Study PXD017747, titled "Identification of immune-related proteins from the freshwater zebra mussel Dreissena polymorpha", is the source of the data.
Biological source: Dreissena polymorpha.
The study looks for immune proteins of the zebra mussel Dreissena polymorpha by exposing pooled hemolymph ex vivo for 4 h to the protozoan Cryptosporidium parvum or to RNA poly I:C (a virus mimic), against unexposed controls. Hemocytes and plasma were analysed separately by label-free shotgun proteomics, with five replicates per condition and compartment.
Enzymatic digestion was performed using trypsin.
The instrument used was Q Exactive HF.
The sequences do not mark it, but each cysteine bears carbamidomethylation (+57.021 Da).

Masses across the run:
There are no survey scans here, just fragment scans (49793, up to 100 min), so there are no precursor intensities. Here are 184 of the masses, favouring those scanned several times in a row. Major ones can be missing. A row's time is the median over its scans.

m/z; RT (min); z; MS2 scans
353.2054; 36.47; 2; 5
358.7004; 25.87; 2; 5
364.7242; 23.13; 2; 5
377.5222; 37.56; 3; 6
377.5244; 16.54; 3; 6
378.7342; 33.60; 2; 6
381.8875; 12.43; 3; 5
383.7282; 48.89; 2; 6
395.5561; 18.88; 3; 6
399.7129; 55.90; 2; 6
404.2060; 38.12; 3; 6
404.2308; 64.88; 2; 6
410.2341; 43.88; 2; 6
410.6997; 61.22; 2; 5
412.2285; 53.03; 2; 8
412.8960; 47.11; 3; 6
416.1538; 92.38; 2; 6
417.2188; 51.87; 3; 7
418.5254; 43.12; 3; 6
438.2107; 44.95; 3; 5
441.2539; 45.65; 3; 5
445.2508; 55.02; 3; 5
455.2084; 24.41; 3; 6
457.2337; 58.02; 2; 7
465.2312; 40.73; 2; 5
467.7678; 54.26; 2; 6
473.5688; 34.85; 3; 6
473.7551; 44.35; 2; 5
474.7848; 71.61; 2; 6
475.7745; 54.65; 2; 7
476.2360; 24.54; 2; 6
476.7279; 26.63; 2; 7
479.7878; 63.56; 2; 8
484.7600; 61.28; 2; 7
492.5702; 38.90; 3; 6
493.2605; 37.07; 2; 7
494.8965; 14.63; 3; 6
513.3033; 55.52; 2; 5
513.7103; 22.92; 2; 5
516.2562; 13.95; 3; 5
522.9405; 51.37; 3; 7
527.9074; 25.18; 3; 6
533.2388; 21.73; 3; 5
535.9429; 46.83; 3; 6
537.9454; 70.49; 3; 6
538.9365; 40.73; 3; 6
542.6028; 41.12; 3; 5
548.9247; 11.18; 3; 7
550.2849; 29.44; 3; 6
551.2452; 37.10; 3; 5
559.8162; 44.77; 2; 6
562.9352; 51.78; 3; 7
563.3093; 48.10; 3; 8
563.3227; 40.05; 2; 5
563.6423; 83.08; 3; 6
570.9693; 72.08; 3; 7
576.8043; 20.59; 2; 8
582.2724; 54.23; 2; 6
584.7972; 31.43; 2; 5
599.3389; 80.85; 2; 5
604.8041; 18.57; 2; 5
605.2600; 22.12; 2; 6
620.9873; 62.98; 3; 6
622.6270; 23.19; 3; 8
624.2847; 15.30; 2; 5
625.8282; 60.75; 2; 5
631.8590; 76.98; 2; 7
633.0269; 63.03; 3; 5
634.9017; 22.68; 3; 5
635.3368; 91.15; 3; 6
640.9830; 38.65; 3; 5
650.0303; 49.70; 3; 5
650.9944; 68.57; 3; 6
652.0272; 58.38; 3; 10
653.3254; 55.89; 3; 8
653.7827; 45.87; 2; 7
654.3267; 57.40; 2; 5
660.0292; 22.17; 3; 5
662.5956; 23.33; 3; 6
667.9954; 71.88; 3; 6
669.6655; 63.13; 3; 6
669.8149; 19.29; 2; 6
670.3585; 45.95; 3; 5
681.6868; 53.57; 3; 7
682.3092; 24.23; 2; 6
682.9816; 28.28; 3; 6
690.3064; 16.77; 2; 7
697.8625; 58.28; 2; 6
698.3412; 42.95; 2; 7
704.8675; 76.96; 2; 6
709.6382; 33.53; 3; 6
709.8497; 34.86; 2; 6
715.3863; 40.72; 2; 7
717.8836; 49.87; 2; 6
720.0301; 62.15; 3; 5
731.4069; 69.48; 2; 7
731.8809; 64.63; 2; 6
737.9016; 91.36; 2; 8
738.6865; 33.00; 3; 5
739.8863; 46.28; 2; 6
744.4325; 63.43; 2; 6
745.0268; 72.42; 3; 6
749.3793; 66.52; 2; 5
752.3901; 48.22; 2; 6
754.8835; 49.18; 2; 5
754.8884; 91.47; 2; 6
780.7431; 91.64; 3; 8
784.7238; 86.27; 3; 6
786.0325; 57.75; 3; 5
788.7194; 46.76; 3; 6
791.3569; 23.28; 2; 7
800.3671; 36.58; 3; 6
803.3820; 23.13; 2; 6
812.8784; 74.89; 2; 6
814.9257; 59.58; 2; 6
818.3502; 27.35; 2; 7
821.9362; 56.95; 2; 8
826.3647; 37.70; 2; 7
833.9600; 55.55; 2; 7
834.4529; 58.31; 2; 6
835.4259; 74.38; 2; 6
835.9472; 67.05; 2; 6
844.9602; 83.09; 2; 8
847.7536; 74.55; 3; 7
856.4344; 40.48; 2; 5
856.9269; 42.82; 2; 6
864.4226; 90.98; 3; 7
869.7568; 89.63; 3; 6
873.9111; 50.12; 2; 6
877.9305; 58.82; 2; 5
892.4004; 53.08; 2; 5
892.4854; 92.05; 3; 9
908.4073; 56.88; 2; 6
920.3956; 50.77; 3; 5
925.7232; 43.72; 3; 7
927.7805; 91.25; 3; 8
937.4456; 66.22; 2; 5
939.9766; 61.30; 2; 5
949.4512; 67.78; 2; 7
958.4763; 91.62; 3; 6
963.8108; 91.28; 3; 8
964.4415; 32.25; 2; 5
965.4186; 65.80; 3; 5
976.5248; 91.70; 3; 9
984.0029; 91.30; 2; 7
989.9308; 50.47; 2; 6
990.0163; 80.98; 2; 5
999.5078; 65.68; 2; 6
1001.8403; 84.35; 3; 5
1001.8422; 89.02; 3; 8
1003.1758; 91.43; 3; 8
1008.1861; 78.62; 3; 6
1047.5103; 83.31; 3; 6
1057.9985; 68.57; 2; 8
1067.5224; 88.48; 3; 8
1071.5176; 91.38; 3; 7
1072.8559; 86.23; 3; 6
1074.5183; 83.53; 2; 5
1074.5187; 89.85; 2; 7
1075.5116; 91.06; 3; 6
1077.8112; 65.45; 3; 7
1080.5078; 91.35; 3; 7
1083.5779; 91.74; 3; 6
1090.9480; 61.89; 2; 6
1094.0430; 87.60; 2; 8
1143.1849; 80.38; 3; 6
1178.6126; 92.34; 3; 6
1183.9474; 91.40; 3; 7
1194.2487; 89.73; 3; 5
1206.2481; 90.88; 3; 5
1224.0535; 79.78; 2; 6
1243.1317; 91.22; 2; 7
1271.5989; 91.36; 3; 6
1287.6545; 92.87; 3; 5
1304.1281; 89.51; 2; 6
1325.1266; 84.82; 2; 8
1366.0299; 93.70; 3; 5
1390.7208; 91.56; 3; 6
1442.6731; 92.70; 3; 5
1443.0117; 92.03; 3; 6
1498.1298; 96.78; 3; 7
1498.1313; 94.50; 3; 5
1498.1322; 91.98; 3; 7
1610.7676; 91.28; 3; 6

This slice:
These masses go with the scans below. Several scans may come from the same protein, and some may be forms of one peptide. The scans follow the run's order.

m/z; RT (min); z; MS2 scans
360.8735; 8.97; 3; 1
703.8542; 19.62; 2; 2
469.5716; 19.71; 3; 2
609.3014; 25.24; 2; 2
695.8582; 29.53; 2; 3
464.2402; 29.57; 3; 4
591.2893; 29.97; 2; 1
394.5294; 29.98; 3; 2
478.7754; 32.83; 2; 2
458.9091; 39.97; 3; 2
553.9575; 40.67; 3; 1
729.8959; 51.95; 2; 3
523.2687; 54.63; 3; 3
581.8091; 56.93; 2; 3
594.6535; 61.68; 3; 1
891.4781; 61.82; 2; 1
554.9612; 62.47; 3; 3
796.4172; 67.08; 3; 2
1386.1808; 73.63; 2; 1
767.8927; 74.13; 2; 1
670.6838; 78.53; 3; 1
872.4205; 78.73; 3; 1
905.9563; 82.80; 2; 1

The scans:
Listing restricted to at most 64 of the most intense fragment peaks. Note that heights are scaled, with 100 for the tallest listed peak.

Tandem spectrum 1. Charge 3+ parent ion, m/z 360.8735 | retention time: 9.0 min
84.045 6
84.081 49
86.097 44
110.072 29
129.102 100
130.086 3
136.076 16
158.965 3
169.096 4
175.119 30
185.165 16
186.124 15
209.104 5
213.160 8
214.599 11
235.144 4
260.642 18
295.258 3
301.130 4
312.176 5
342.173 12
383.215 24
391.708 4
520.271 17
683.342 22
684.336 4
Rank 1: GKIVYHAHR (prob. 99%)
Assigned peaks:
84.081 Imm-K-NH3
86.097 Imm-L/I
110.072 Imm-H
136.076 Imm-Y
169.096 b2-NH3+
175.119 y1+
185.165 int(IV-CO)
186.124 b2+
209.104 int(HA)
213.160 int(IV)
260.642 y4++
301.130 int(YH)
312.176 y2+
342.173 y5++
383.215 y3+
391.708 y6++
520.271 y4+
683.342 y5+

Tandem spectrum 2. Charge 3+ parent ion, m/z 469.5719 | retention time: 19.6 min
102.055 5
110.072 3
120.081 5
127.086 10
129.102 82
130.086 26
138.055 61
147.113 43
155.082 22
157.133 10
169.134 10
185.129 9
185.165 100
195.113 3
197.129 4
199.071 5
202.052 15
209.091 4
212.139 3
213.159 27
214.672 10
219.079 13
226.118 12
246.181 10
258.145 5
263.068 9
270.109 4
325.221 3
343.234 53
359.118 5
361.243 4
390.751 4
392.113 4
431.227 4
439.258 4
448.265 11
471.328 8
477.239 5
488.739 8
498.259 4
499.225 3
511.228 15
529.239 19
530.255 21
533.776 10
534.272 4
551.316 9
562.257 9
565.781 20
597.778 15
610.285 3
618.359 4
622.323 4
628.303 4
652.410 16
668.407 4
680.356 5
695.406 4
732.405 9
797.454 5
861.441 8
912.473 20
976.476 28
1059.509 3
Rank 1: VLAM[+15.9949]DENM[+15.9949]KPVK (prob. 99%)
Assigned peaks:
102.055 Imm-E
129.102 y1-H2O+
130.086 y1-NH3+
147.113 y1+
157.133 int(LA-CO)
169.134 int(PV-CO)
185.129 int(LA)
185.165 a2+
197.129 int(PV)
213.159 b2+
219.079 int(AM[+15.9949])
246.181 y2+
263.068 int(M[+15.9949]D)
325.221 y3-H2O+
343.234 y3+
359.118 int(DEN)
392.113 int(M[+15.9949]DE)
431.227 b4+
471.328 y4+
488.739 y8++
530.255 y9-CH4SO++
562.257 y9++
565.781 y10-CH4SO++
597.778 y10++
618.359 y5+
668.407 y6-CH4SO+
732.405 y6+
797.454 y7-CH4SO+
861.441 y7+
912.473 y8-CH4SO+
976.476 y8+
1059.509 y9-CH4SO+

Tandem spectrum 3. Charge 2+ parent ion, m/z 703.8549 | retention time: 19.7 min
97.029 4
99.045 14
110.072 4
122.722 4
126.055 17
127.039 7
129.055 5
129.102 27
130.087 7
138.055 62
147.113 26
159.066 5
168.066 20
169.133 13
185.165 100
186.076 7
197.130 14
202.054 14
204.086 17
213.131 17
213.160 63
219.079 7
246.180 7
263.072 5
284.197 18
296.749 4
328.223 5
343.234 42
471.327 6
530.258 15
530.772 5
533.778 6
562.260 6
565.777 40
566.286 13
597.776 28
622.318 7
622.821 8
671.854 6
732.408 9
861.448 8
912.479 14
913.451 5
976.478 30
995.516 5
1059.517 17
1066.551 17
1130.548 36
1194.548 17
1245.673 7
The same neutral mass as scan 2, at another charge and at about the same time. Shared peaks include that scan's y2+, y3+, y4+, y6+, y7+, y8+, y9++ and y10++.
Rank 1: VLAM[+15.9949]DENM[+15.9949]KPVK (prob. 99%)
Assigned peaks:
129.102 y1-H2O+
130.087 y1-NH3+
147.113 y1+
169.133 int(PV-CO)
185.165 a2+
197.130 int(PV)
213.160 b2+
219.079 int(AM[+15.9949])
246.180 y2+
263.072 int(M[+15.9949]D)
284.197 b3+
343.234 y3+
471.327 y4+
530.258 y9-CH4SO++
562.260 y9++
565.777 y10-CH4SO++
597.776 y10++
671.854 precursor-CH4SO++
732.408 y6+
861.448 y7+
912.479 y8-CH4SO+
976.478 y8+
1059.517 y9-CH4SO+
1130.548 y10-CH4SO+
1194.548 y10+

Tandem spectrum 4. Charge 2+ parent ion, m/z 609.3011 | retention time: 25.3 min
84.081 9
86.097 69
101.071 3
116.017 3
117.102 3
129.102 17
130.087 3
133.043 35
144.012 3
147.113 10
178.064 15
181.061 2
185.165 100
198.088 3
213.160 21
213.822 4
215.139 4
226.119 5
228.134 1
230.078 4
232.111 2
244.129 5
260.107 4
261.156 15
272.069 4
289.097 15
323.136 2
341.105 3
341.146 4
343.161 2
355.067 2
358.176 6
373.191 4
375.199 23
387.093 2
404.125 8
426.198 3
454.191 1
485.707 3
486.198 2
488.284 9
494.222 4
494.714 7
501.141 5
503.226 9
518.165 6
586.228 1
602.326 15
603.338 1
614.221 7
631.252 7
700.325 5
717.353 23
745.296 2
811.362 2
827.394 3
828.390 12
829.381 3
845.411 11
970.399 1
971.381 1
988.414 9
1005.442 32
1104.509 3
Rank 1: LVCQDNLNNK (prob. 99%)
Assigned peaks:
84.081 Imm-K-NH3
86.097 Imm-L/I
101.071 Imm-Q
129.102 y1-H2O+
130.087 y1-NH3+
133.043 Imm-C(cam)
147.113 y1+
185.165 a2+
213.160 b2+
228.134 int(NL)
230.078 int(DN)
232.111 int(VC-CO)
244.129 y2-NH3+
260.107 int(VC)
261.156 y2+
289.097 int(CQ)
343.161 int(DNL)
358.176 y3-NH3+
373.191 b3+
375.199 y3+
404.125 int(CQD)
488.284 y4+
494.222 y8-H2O++
494.714 y8-NH3++
503.226 y8++
518.165 int(CQDN)
602.326 y5+
700.325 y6-NH3+
717.353 y6+
827.394 y7-H2O+
828.390 y7-NH3+
845.411 y7+
988.414 y8-NH3+
1005.442 y8+
1104.509 y9+

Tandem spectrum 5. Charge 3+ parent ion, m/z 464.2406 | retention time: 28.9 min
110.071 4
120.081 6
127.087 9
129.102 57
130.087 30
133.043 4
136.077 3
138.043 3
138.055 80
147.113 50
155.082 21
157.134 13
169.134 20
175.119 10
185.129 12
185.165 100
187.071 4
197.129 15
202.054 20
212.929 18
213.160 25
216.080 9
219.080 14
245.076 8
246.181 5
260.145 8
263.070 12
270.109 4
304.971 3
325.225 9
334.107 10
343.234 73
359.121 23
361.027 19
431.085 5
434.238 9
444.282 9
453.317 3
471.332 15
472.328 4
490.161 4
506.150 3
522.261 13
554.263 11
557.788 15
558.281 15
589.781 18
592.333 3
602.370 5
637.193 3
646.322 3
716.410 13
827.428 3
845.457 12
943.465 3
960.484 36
Compared with scan 2, this peptide measures about 15.99 Da lighter. Recurring here: that scan's b2+, y1+, y2+, y3+ and y4+. Shifted by that mass, divided by the ion's charge: scan 2's y5+ to 602.370, y6+ to 716.410, y7+ to 845.457, y8+ to 960.484, y9++ to 554.263.
Rank 1: VLAM[+15.9949]DENMKPVK (prob. 99%)
Assigned peaks:
129.102 y1-H2O+
130.087 y1-NH3+
147.113 y1+
157.134 int(LA-CO)
169.134 int(PV-CO)
185.129 int(LA)
185.165 a2+
197.129 int(PV)
213.160 b2+
219.080 int(AM[+15.9949])
245.076 int(DE)
246.181 y2+
260.145 int(MK)
263.070 int(M[+15.9949]D)
325.225 y3-H2O+
334.107 int(AM[+15.9949]D)
343.234 y3+
359.121 int(DEN)
453.317 y4-H2O+
471.332 y4+
490.161 int(DENM)
522.261 y9-CH4SO++
554.263 y9++
589.781 y10++
602.370 y5+
646.322 y11++
716.410 y6+
845.457 y7+
943.465 y8-NH3+
960.484 y8+

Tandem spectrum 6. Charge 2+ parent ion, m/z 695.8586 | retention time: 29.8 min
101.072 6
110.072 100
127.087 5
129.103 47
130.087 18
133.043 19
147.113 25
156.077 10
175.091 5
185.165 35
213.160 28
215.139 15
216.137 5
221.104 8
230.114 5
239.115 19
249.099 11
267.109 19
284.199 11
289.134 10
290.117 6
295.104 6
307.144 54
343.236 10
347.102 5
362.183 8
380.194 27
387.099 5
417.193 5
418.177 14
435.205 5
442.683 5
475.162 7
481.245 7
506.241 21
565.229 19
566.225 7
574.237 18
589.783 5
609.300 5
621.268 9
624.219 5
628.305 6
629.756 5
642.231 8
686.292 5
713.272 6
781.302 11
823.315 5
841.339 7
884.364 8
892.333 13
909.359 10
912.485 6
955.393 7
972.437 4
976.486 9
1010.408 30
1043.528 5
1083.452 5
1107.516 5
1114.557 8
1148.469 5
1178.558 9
Same neutral mass as scan 5, at another charge. A modification may sit on another residue here, which would move the fragments between the two sites. The peaks in common include that scan's b2+, y1+, y3+ and y10++.
Rank 1: VLAMDENM[+15.9949]KPVK (prob. 80%) or VLAM[+15.9949]DENMKPVK (prob. 5%)
Assigned peaks (first sequence):
129.103 y1-H2O+
130.087 y1-NH3+
147.113 y1+
185.165 a2+
213.160 b2+
284.199 b3+
343.236 y3+
589.783 y10++
912.485 y8-CH4SO+
976.486 y8+
1043.528 y9-CH4SO+
1107.516 y9+
1114.557 y10-CH4SO+
1178.558 y10+

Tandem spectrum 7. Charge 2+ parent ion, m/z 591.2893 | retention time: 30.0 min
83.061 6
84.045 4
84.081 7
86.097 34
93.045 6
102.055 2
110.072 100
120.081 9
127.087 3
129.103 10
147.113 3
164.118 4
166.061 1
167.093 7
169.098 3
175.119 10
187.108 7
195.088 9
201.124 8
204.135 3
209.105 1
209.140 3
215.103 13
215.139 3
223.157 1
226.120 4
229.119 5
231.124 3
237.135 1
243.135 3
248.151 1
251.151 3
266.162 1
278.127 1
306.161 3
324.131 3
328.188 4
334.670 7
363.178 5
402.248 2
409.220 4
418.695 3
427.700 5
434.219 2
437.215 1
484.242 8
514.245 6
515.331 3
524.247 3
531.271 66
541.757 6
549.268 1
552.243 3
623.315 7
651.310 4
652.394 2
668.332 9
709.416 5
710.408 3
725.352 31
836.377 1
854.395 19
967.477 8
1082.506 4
Rank 1: VDLEGHPQMR (prob. 99%)
Assigned peaks:
84.045 Imm-E-H2O
86.097 Imm-L/I
102.055 Imm-E
110.072 Imm-H
167.093 int(GH-CO)
175.119 y1+
187.108 a2+
195.088 int(GH)
201.124 int(DL-CO)
215.103 b2+
215.139 int(LE-CO)
226.120 int(PQ)
229.119 int(DL)
243.135 int(LE)
306.161 y2+
324.131 int(EGH)
328.188 b3+
334.670 y5++
363.178 y6++
418.695 y7-H2O++
427.700 y7++
434.219 y3+
437.215 int(LEGH)
484.242 y8++
531.271 y4+
541.757 y9++
623.315 a6+
651.310 b6+
668.332 y5+
725.352 y6+
836.377 y7-H2O+
854.395 y7+
967.477 y8+
1082.506 y9+

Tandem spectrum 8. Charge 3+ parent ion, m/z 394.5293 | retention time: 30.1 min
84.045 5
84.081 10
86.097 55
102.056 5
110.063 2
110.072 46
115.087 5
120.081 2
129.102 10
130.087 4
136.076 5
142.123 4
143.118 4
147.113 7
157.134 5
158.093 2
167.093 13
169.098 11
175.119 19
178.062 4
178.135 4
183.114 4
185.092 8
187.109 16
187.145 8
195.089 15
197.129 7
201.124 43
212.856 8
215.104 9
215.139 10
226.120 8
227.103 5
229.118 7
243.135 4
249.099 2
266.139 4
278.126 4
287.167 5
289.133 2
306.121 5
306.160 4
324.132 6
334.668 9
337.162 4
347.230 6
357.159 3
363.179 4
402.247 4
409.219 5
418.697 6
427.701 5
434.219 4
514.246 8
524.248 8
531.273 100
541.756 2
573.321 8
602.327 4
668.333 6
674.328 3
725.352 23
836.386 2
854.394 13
Same neutral mass as scan 7, in a different charge state and at about the same time. Recurring here: scan 7's y4+, y5+, y5++, y6+, y6++, y7+, y7++ and y9++.
Rank 1: VDLEGHPQMR (prob. 99%)
Assigned peaks:
84.045 Imm-E-H2O
86.097 Imm-L/I
102.056 Imm-E
110.072 Imm-H
158.093 y1-NH3+
167.093 int(GH-CO)
175.119 y1+
187.109 a2+
195.089 int(GH)
201.124 int(DL-CO)
215.104 b2+
215.139 int(LE-CO)
226.120 int(PQ)
229.118 int(DL)
243.135 int(LE)
266.139 y4++
289.133 y2-NH3+
306.121 int(EGH-H2O)
306.160 y2+
324.132 int(EGH)
334.668 y5++
357.159 int(PQM)
363.179 y6++
418.697 y7-H2O++
427.701 y7++
434.219 y3+
514.246 b5+
531.273 y4+
541.756 y9++
668.333 y5+
725.352 y6+
836.386 y7-H2O+
854.394 y7+

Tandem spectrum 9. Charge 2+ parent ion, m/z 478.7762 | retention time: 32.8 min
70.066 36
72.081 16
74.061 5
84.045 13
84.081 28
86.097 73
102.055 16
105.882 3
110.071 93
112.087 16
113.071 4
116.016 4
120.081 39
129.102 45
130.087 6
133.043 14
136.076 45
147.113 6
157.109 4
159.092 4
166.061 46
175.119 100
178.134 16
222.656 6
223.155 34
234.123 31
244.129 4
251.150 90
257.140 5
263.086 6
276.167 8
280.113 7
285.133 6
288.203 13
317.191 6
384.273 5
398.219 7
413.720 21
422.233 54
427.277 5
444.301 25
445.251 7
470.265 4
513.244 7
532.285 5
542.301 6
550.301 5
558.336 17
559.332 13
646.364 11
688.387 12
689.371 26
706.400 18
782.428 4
Rank 1: LHFDIRR (prob. 85%) or something else (prob. 15%)
Assigned peaks:
86.097 Imm-L/I
110.071 Imm-H
112.087 Imm-R-NH3
120.081 Imm-F
157.109 y1-H2O+
175.119 y1+
223.155 a2+
251.150 b2+
257.140 int(HF-CO)
285.133 int(HF)
398.219 b3+
413.720 y6-NH3++
422.233 y6++
427.277 y3-NH3+
444.301 y3+
470.265 precursor-NH3++
513.244 b4+
532.285 int(FDIR)
542.301 y4-NH3+
559.332 y4+
688.387 y5-H2O+
689.371 y5-NH3+
706.400 y5+
782.428 b6+

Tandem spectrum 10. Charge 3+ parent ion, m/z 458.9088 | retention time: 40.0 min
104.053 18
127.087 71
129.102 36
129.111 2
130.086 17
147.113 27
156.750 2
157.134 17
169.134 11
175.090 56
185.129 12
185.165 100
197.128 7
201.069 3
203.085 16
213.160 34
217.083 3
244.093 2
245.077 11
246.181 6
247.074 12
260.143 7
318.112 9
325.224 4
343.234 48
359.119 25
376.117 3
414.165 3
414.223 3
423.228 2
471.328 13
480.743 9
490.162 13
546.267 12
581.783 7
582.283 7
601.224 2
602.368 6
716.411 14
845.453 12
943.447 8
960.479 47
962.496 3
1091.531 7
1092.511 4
Relative to scan 5, the neutral mass is about 16.00 Da lighter. Recurring here: scan 5's y1+, y2+, y3+, y4+, y5+, y6+, y7+ and y8+. Shifted by that mass, divided by the ion's charge: that scan's y9++ to 546.267, y10++ to 581.783.
Rank 1: VLAMDENMKPVK (prob. 99%)
Assigned peaks:
104.053 Imm-M
129.102 y1-H2O+
130.086 y1-NH3+
147.113 y1+
157.134 int(LA-CO)
169.134 int(PV-CO)
175.090 int(AM-CO)
185.129 int(LA)
185.165 a2+
197.128 int(PV)
203.085 int(AM)
213.160 b2+
217.083 int(DE-CO)
244.093 int(EN)
245.077 int(DE)
246.181 y2+
247.074 int(MD)
260.143 int(MK)
318.112 int(AMD)
325.224 y3-H2O+
343.234 y3+
359.119 int(DEN)
376.117 int(MDE)
414.223 y7-H2O++
423.228 y7++
471.328 y4+
480.743 y8++
490.162 int(MDEN)
546.267 y9++
581.783 y10++
582.283 y10++ M+1
602.368 y5+
716.411 y6+
845.453 y7+
943.447 y8-NH3+
960.479 y8+
1091.531 y9+

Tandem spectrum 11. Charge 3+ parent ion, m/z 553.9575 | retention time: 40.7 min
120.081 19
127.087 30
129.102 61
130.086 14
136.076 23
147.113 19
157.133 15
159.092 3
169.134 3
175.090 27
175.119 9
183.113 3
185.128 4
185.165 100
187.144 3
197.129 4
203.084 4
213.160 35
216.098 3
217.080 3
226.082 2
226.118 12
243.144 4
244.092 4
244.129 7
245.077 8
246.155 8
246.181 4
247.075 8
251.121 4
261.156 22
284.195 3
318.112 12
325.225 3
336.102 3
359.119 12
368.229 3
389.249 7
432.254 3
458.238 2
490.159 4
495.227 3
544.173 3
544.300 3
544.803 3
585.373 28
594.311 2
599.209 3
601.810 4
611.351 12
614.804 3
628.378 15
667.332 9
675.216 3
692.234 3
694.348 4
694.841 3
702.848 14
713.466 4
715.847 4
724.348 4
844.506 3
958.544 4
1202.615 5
Rank 1: no confident match

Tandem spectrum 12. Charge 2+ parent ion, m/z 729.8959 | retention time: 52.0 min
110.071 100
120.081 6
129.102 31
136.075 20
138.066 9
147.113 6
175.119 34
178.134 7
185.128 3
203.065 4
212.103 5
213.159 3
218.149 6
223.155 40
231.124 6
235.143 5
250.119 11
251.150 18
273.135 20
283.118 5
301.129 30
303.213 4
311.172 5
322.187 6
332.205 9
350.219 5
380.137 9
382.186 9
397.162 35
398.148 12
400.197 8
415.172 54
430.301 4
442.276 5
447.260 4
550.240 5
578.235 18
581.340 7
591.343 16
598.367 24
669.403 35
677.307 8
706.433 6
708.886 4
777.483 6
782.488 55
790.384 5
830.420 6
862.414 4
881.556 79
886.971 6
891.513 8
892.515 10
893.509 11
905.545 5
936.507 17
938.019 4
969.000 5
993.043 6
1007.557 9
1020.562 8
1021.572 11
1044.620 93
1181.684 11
Rank 1: NYHYVIAPNVIR (prob. 99%)
Assigned peaks:
110.071 Imm-H
136.075 Imm-Y
175.119 y1+
185.128 int(IA)
212.103 int(PN)
213.159 int(VI)
250.119 a2+
273.135 int(YH-CO)
301.129 int(YH)
311.172 int(PNV)
397.162 b3-H2O+
398.148 b3-NH3+
400.197 int(HYV)
415.172 b3+
447.260 int(YVIA)
550.240 a4+
578.235 b4+
581.340 y5-NH3+
591.343 y10++
598.367 y5+
669.403 y6+
677.307 b5+
782.488 y7+
790.384 b6+
881.556 y8+
1044.620 y9+
1181.684 y10+

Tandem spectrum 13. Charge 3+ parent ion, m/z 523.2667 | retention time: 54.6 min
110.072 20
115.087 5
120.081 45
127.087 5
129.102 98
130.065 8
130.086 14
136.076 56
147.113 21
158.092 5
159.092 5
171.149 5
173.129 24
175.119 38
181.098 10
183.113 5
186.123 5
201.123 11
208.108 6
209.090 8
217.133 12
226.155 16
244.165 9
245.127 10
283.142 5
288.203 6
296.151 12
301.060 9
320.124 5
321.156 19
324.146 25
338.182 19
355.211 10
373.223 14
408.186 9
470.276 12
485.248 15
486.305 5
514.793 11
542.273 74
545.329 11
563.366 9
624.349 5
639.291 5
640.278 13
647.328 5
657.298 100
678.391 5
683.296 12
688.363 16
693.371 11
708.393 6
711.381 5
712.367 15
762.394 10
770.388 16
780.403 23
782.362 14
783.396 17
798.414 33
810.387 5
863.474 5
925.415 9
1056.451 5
Rank 1: KPFPPGSSIN[+0.9840]GFYR (prob. 90%)
Assigned peaks:
120.081 Imm-F
136.076 Imm-Y
158.092 y1-NH3+
173.129 int(SI-CO)
175.119 y1+
183.113 int(SI-H2O)
201.123 int(SI)
217.133 int(PF-CO)
226.155 b2+
245.127 int(PF)
320.124 int(N[+0.9840]GF)
321.156 y2-NH3+
338.182 y2+
355.211 b3-H2O+
373.223 b3+
470.276 b4+
485.248 y3+
542.273 y4+
624.349 b6+
640.278 y5-NH3+
657.298 y5+
693.371 b7-H2O+
711.381 b7+
770.388 y6+
780.403 b8-H2O+
798.414 b8+

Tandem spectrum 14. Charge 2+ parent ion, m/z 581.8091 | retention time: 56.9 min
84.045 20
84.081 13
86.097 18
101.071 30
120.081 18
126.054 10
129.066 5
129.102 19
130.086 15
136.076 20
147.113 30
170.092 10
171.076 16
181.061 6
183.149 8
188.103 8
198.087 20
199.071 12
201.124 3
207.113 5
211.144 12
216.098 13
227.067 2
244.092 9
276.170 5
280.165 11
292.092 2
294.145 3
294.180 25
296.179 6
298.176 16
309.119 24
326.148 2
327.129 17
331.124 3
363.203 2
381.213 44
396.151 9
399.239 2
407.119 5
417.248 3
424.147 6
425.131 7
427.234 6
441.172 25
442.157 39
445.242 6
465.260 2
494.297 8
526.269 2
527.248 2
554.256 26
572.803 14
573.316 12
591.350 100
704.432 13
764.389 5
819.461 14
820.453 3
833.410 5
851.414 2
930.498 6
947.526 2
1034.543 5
Rank 1: no reliable match

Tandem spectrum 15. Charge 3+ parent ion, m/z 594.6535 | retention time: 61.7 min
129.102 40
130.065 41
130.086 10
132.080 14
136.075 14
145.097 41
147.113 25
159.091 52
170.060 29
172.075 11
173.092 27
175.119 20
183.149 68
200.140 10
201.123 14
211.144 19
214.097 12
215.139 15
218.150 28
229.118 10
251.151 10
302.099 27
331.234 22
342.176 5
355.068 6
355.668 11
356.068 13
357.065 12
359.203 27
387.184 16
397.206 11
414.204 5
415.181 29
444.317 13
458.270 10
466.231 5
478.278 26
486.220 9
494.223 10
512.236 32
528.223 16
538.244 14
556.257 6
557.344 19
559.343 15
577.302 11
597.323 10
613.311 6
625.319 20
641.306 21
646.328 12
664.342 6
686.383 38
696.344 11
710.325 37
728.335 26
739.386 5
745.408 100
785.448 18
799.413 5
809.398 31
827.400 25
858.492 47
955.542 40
Rank 1: TAAM[+15.9949]HLSVPLGEDIIAK (prob. 99%)
Assigned peaks:
129.102 y1-H2O+
130.086 y1-NH3+
145.097 a2+
147.113 y1+
173.092 b2+
183.149 int(PL-CO)
200.140 y2-H2O+
201.123 y2-NH3+
211.144 int(PL)
218.150 y2+
229.118 int(DI)
251.151 int(HL)
302.099 int(GED)
331.234 y3+
355.668 b7-H2O++
397.206 int(PLGE)
414.204 b8++
415.181 int(LGED)
444.317 y4+
478.278 y9++
512.236 int(PLGED)
528.223 b5+
559.343 y5+
613.311 a6+
625.319 int(PLGEDI)
641.306 b6+
664.342 b7-CH4SO+
710.325 b7-H2O+
728.335 b7+
745.408 y7+
799.413 a8+
809.398 b8-H2O+
827.400 b8+
858.492 y8+
955.542 y9+

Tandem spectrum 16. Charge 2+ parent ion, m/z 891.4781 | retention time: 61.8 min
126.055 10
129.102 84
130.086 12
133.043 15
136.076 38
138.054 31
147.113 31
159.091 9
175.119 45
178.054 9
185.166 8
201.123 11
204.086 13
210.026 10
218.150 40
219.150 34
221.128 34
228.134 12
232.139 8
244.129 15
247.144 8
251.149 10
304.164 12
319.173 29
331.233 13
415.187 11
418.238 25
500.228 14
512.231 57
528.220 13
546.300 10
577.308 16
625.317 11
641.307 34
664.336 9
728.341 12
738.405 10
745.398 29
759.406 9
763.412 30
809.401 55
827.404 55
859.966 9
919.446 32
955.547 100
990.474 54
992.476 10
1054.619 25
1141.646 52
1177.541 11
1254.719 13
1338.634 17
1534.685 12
The same neutral mass as scan 15, in a different charge state and at about the same time. Recurring here: scan 15's b5+, b6+, b7+, b8+, y1+, y2+, y3+ and y9+.
Rank 1: TAAM[+15.9949]HLSVPLGEDIIAK (prob. 99%)
Assigned peaks:
129.102 y1-H2O+
130.086 y1-NH3+
147.113 y1+
201.123 y2-NH3+
218.150 y2+
244.129 b3+
251.149 int(HL)
331.233 y3+
500.228 a5+
512.231 int(PLGED)
528.220 b5+
577.308 b6-CH4SO+
625.317 int(PLGEDI)
641.307 b6+
664.336 b7-CH4SO+
728.341 b7+
763.412 b8-CH4SO+
809.401 b8-H2O+
827.404 b8+
955.547 y9+
1054.619 y10+
1141.646 y11+
1254.719 y12+
1338.634 b13+

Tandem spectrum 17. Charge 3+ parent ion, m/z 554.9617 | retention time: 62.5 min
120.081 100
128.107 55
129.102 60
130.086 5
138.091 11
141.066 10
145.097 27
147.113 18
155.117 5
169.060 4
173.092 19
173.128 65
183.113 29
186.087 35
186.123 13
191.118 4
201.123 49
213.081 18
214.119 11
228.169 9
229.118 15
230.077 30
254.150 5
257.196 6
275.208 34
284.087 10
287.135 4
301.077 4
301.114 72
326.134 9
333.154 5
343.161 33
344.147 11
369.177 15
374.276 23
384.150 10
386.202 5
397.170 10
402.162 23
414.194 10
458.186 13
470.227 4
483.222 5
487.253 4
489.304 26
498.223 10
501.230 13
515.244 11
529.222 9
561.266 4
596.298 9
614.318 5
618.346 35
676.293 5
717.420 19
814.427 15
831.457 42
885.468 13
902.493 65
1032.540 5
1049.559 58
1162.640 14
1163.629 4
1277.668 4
Rank 1: VTANDLFANVEDVKK (prob. 99%)
Assigned peaks:
120.081 Imm-F
129.102 y1-H2O+
130.086 y1-NH3+
145.097 int(TA-CO)
147.113 y1+
173.092 int(TA)
173.128 a2+
183.113 b2-H2O+
186.087 int(AN)
186.123 int(NV-CO)
201.123 b2+
214.119 int(NV)
228.169 int(VK)
229.118 int(DL)
230.077 int(ND)
254.150 b3-H2O+
257.196 y2-H2O+
275.208 y2+
287.135 int(TAN)
301.114 int(AND)
326.134 int(VED-H2O)
333.154 int(FAN)
343.161 int(NDL)
344.147 int(VED)
369.177 b4-NH3+
374.276 y3+
386.202 b4+
402.162 int(TAND)
458.186 int(NVED)
483.222 b5-H2O+
489.304 y4+
501.230 b5+
596.298 b6-H2O+
614.318 b6+
618.346 y5+
717.420 y6+
814.427 y7-NH3+
831.457 y7+
885.468 y8-NH3+
902.493 y8+
1032.540 y9-NH3+
1049.559 y9+
1162.640 y10+
1277.668 y11+

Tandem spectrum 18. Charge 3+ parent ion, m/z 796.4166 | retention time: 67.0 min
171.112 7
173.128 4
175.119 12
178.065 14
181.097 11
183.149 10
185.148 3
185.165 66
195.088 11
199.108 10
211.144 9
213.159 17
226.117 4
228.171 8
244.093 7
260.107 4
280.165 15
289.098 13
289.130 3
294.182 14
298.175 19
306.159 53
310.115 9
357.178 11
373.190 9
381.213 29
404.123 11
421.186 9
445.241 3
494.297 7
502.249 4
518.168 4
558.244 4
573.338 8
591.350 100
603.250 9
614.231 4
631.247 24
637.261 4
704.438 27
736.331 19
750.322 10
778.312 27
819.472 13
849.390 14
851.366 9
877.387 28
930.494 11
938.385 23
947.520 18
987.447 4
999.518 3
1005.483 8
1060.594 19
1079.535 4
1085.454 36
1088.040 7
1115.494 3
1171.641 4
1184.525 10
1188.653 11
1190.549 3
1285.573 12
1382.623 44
Compared with scan 4, this peptide measures about 1169.64 Da heavier. Shared peaks include that scan's b2+ and b3+. Moved by the same mass, divided by the ion's charge: that scan's y8++ to 1088.040 (y18++ here).
Rank 1: LVCQDNLNNKQIQDIPLSFK (prob. 99%)
Assigned peaks:
185.165 a2+
213.159 b2+
280.165 int(PLS-H2O)
294.182 y2+
298.175 int(PLS)
357.178 int(IQD)
373.190 b3+
381.213 y3+
404.123 int(CQD)
445.241 int(PLSF)
494.297 y4+
518.168 int(CQDN)
573.338 y5-H2O+
591.350 y5+
704.438 y6+
819.472 y7+
930.494 y8-NH3+
947.520 y8+
999.518 y17-NH3++
1060.594 y9+
1079.535 y18-NH3++
1088.040 y18++
1171.641 y10-NH3+
1188.653 y10+
Apparently also in the isolation window: HGDTGYFVKPTVFSDVTDDMR, 3+, precursor 796.37. Ions: y1+ 175.119, b2+ 195.088, y2+ 306.159, b3+ 310.115, y3+ 421.186, b6+ 631.247, y5+ 637.261, y6+ 736.331, b7+ 778.312, b8+ 877.387, y8+ 938.385, b9+ 1005.483, y9+ 1085.454, y10+ 1184.525, y11+ 1285.573, y12+ 1382.623

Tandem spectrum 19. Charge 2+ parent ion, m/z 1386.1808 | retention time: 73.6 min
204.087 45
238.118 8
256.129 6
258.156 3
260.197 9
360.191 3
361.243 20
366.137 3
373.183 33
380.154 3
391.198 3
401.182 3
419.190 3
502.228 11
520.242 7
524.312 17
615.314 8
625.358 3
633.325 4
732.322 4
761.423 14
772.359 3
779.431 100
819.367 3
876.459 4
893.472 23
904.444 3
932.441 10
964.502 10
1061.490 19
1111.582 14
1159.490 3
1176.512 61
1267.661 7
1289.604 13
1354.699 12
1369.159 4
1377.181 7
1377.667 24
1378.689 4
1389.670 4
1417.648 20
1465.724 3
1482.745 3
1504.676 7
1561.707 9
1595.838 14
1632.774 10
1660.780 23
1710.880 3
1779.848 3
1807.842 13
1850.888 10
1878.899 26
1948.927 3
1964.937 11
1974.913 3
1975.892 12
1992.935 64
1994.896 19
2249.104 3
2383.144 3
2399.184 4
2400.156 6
Rank 1: RTDSSGQSLEDLQSGVFANPGTYTLK (prob. 99%)
Assigned peaks:
238.118 int(PGT-H2O)
256.129 int(PGT)
258.156 b2+
260.197 y2+
361.243 y3+
373.183 b3+
391.198 int(SGVF)
419.190 int(PGTY)
520.242 int(PGTYT)
524.312 y4+
625.358 y5+
633.325 int(PGTYTL)
732.322 b7+
761.423 y7-H2O+
772.359 b15-H2O++
779.431 y7+
819.367 b8+
876.459 y8-NH3+
893.472 y8+
904.444 b17++
932.441 b9+
964.502 y9+
1061.490 b10+
1111.582 y10+
1159.490 b11-NH3+
1176.512 b11+
1267.661 y12+
1289.604 b12+
1354.699 y13+
1377.181 precursor-H2O++
1377.667 precursor-NH3++
1417.648 b13+
1465.724 y14-NH3+
1482.745 y14+
1504.676 b14+
1561.707 b15+
1595.838 y15+
1632.774 a16+
1660.780 b16+
1710.880 y16+
1779.848 a17+
1807.842 b17+
1850.888 a18+
1878.899 b18+
1964.937 a19+
1974.913 b19-H2O+
1975.892 b19-NH3+
1992.935 b19+
2399.184 y23+

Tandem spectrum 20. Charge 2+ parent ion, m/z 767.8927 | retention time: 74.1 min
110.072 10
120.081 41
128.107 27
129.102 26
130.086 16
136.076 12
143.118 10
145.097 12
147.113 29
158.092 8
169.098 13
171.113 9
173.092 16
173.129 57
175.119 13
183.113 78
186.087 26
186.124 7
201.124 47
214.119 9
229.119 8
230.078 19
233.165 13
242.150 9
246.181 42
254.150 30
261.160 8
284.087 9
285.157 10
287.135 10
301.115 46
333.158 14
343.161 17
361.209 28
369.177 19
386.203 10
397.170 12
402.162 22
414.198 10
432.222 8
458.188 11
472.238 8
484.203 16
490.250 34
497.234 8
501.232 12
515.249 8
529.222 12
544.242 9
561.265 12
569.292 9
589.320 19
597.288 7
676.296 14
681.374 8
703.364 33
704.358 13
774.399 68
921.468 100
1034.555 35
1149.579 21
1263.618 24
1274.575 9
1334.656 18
Compared with scan 17, this peptide measures about 128.09 Da lighter. Shared peaks include scan 17's b2+, b4+, b5+ and y1+. Moved by the same mass: scan 17's y3+ to 246.181 (y2+ here), y4+ to 361.209 (y3+ here), y5+ to 490.250 (y4+ here), y6+ to 589.320 (y5+ here), y7+ to 703.364 (y6+ here).
Rank 1: VTANDLFANVEDVK (prob. 99%)
Assigned peaks:
120.081 Imm-F
129.102 y1-H2O+
130.086 y1-NH3+
145.097 int(TA-CO)
147.113 y1+
158.092 int(AN-CO)
173.092 int(TA)
173.129 a2+
183.113 b2-H2O+
186.087 int(AN)
186.124 int(NV-CO)
201.124 b2+
214.119 int(NV)
229.119 int(DL)
230.078 int(ND)
233.165 int(LF-CO)
246.181 y2+
254.150 b3-H2O+
261.160 int(LF)
285.157 int(ANV)
287.135 int(TAN)
301.115 int(AND)
333.158 int(FAN)
343.161 int(NDL)
361.209 y3+
369.177 b4-NH3+
386.203 b4+
402.162 int(TAND)
414.198 int(ANDL)
432.222 int(FANV)
458.188 int(NVED)
472.238 y4-H2O+
484.203 b5-NH3+
490.250 y4+
501.232 b5+
589.320 y5+
597.288 b6-NH3+
703.364 y6+
774.399 y7+
921.468 y8+
1034.555 y9+
1149.579 y10+
1263.618 y11+
1334.656 y12+

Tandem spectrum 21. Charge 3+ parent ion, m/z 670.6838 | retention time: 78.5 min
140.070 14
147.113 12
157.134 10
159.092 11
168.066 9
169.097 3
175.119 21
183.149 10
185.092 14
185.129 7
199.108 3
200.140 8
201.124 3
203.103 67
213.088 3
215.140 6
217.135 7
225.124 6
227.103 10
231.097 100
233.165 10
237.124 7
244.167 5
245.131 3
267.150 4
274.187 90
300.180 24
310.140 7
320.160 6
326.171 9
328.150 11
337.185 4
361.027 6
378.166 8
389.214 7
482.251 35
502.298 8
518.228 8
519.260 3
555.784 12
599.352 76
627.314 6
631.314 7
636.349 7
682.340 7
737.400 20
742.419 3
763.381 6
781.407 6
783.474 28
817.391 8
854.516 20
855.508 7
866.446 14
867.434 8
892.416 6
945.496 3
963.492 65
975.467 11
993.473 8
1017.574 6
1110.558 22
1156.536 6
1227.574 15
Rank 1: AKFGDMLETYAIAPIDVR (prob. 99%)
Assigned peaks:
175.119 y1+
200.140 b2+
274.187 y2+
300.180 y5++
326.171 int(PID)
389.214 y3+
502.298 y4+
519.260 b5+
599.352 y5+
737.400 y13-H2O++
763.381 b7+
783.474 y7+
854.516 y8+
892.416 b8+
975.467 b9-H2O+
993.473 b9+
1017.574 y9+
1156.536 b10+
1227.574 b11+

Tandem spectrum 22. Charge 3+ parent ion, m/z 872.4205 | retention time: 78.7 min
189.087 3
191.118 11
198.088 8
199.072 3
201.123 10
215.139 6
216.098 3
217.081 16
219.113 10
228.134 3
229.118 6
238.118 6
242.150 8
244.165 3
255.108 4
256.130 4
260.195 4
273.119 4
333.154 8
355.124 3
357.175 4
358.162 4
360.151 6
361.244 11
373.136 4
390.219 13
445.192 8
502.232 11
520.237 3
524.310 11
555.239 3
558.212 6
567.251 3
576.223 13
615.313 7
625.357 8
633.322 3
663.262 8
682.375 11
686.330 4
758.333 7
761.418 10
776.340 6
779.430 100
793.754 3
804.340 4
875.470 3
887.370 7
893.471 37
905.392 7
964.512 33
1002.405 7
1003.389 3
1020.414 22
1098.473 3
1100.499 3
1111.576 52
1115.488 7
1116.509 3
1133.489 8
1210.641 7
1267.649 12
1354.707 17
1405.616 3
Against scan 19, the neutral mass is about 156.11 Da lighter. The peaks in common include that scan's y4+, y5+, y7+, y8+, y9+, y10+, y12+ and y13+. Moved by the same mass: that scan's b3+ to 217.081 (b2+ here), b7+ to 576.223 (b6+ here), b8+ to 663.262 (b7+ here), b9+ to 776.340 (b8+ here), b10+ to 905.392 (b9+ here).
Rank 1: TDSSGQSLEDLQSGVFANPGTYTLK (prob. 99%)
Assigned peaks:
189.087 a2+
191.118 int(FA-CO)
198.088 int(QS-H2O)
199.072 b2-H2O+
201.123 int(SL)
215.139 int(TL)
216.098 int(QS)
217.081 b2+
219.113 int(FA)
229.118 int(DL)
238.118 int(PGT-H2O)
242.150 int(LQ)
255.108 int(SGQ-H2O)
256.130 int(PGT)
260.195 y2+
273.119 int(SGQ)
333.154 int(FAN)
357.175 int(DLQ)
358.162 int(LED)
360.151 int(SSGQ)
361.244 y3+
373.136 b4-H2O+
390.219 y7++
445.192 int(SLED)
520.237 int(PGTYT)
524.310 y4+
558.212 b6-H2O+
576.223 b6+
625.357 y5+
633.322 int(PGTYTL)
663.262 b7+
682.375 y6+
758.333 b8-H2O+
761.418 y7-H2O+
776.340 b8+
779.430 y7+
875.470 y8-H2O+
887.370 b9-H2O+
893.471 y8+
905.392 b9+
964.512 y9+
1002.405 b10-H2O+
1003.389 b10-NH3+
1020.414 b10+
1111.576 y10+
1115.488 b11-H2O+
1133.489 b11+
1210.641 y11+
1267.649 y12+
1354.707 y13+
1405.616 b14+

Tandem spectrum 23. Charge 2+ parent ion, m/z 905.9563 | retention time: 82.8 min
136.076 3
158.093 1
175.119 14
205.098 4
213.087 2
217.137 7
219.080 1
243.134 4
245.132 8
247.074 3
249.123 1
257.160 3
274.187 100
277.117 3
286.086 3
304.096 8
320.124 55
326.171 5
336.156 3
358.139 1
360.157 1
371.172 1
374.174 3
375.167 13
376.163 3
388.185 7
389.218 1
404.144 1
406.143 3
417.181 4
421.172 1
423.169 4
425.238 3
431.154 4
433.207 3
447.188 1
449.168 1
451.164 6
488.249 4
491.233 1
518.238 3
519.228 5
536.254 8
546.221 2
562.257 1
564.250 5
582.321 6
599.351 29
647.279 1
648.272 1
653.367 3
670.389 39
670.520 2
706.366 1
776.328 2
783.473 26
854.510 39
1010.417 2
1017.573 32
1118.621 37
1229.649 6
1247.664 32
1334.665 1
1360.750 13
Relative to scan 21, this peptide measures about 199.13 Da lighter. Recurring here: scan 21's y1+, y2+, y3+, y5+, y7+, y8+ and y9+. Shifted by that mass: that scan's b5+ to 320.124 (b3+ here), b7+ to 564.250 (b5+ here).
Rank 1: FGDMLETYAIAPIDVR (prob. 99%)
Assigned peaks:
136.076 Imm-Y
158.093 y1-NH3+
175.119 y1+
205.098 b2+
217.137 int(ML-CO)
219.080 int(DM-CO)
243.134 int(LE)
245.132 int(ML)
247.074 int(DM)
257.160 y2-NH3+
274.187 y2+
304.096 int(GDM)
320.124 b3+
326.171 int(PID)
336.156 int(TYA)
360.157 int(DML)
374.174 int(MLE)
389.218 y3+
417.181 int(GDML)
423.169 a4+
425.238 int(PIDV)
451.164 b4+
536.254 a5+
564.250 b5+
582.321 y5-NH3+
599.351 y5+
653.367 y6-NH3+
670.389 y6+
776.328 b7-H2O+
783.473 y7+
854.510 y8+
1017.573 y9+
1118.621 y10+
1229.649 y11-H2O+
1247.664 y11+
1360.750 y12+

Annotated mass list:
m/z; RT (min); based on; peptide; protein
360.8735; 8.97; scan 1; GKIVYHAHR; NTR domain-containing protein (A0A9D4E2J1)
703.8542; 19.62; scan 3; VLAM[+15.9949]DENM[+15.9949]KPVK; NTR domain-containing protein (A0A9D4E2J1)
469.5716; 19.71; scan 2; VLAM[+15.9949]DENM[+15.9949]KPVK; NTR domain-containing protein (A0A9D4E2J1)
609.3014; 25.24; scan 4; LVCQDNLNNK; NTR domain-containing protein (A0A9D4E2J1)
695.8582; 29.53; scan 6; VLAMDENM[+15.9949]KPVK (site uncertain); NTR domain-containing protein (A0A9D4E2J1)
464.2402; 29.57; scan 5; VLAM[+15.9949]DENMKPVK; NTR domain-containing protein (A0A9D4E2J1)
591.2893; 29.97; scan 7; VDLEGHPQMR; NTR domain-containing protein (A0A9D4E2J1)
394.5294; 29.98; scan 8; VDLEGHPQMR; NTR domain-containing protein (A0A9D4E2J1)
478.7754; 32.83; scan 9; LHFDIRR; a variant or close relative of NTR domain-containing protein (A0A9D4E2J1)
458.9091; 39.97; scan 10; VLAMDENMKPVK; NTR domain-containing protein (A0A9D4E2J1)
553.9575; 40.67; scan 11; not assigned; -
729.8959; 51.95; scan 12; NYHYVIAPNVIR; NTR domain-containing protein (A0A9D4E2J1)
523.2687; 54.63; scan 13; KPFPPGSSIN[+0.9840]GFYR; NTR domain-containing protein (A0A9D4E2J1)
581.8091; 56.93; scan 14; not assigned; -
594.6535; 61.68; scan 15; TAAM[+15.9949]HLSVPLGEDIIAK; NTR domain-containing protein (A0A9D4E2J1)
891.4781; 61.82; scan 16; TAAM[+15.9949]HLSVPLGEDIIAK; NTR domain-containing protein (A0A9D4E2J1)
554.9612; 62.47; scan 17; VTANDLFANVEDVKK; NTR domain-containing protein (A0A9D4E2J1)
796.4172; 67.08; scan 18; LVCQDNLNNKQIQDIPLSFK; NTR domain-containing protein (A0A9D4E2J1)
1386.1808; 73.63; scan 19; RTDSSGQSLEDLQSGVFANPGTYTLK; NTR domain-containing protein (A0A9D4E2J1)
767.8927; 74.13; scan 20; VTANDLFANVEDVK; NTR domain-containing protein (A0A9D4E2J1)
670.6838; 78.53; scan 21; AKFGDMLETYAIAPIDVR; NTR domain-containing protein (A0A9D4E2J1)
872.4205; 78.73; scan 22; TDSSGQSLEDLQSGVFANPGTYTLK; NTR domain-containing protein (A0A9D4E2J1)
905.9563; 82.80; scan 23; FGDMLETYAIAPIDVR; NTR domain-containing protein (A0A9D4E2J1)

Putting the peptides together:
- Scans 1, 2, 3, 4, 5, 6, 7, 8, 9, 10, 12, 13, 15, 16, 17, 18, 19, 20, 21, 22 and 23: 15 peptides of NTR domain-containing protein (DPMN_172131, A0A9D4E2J1) or of its close relatives.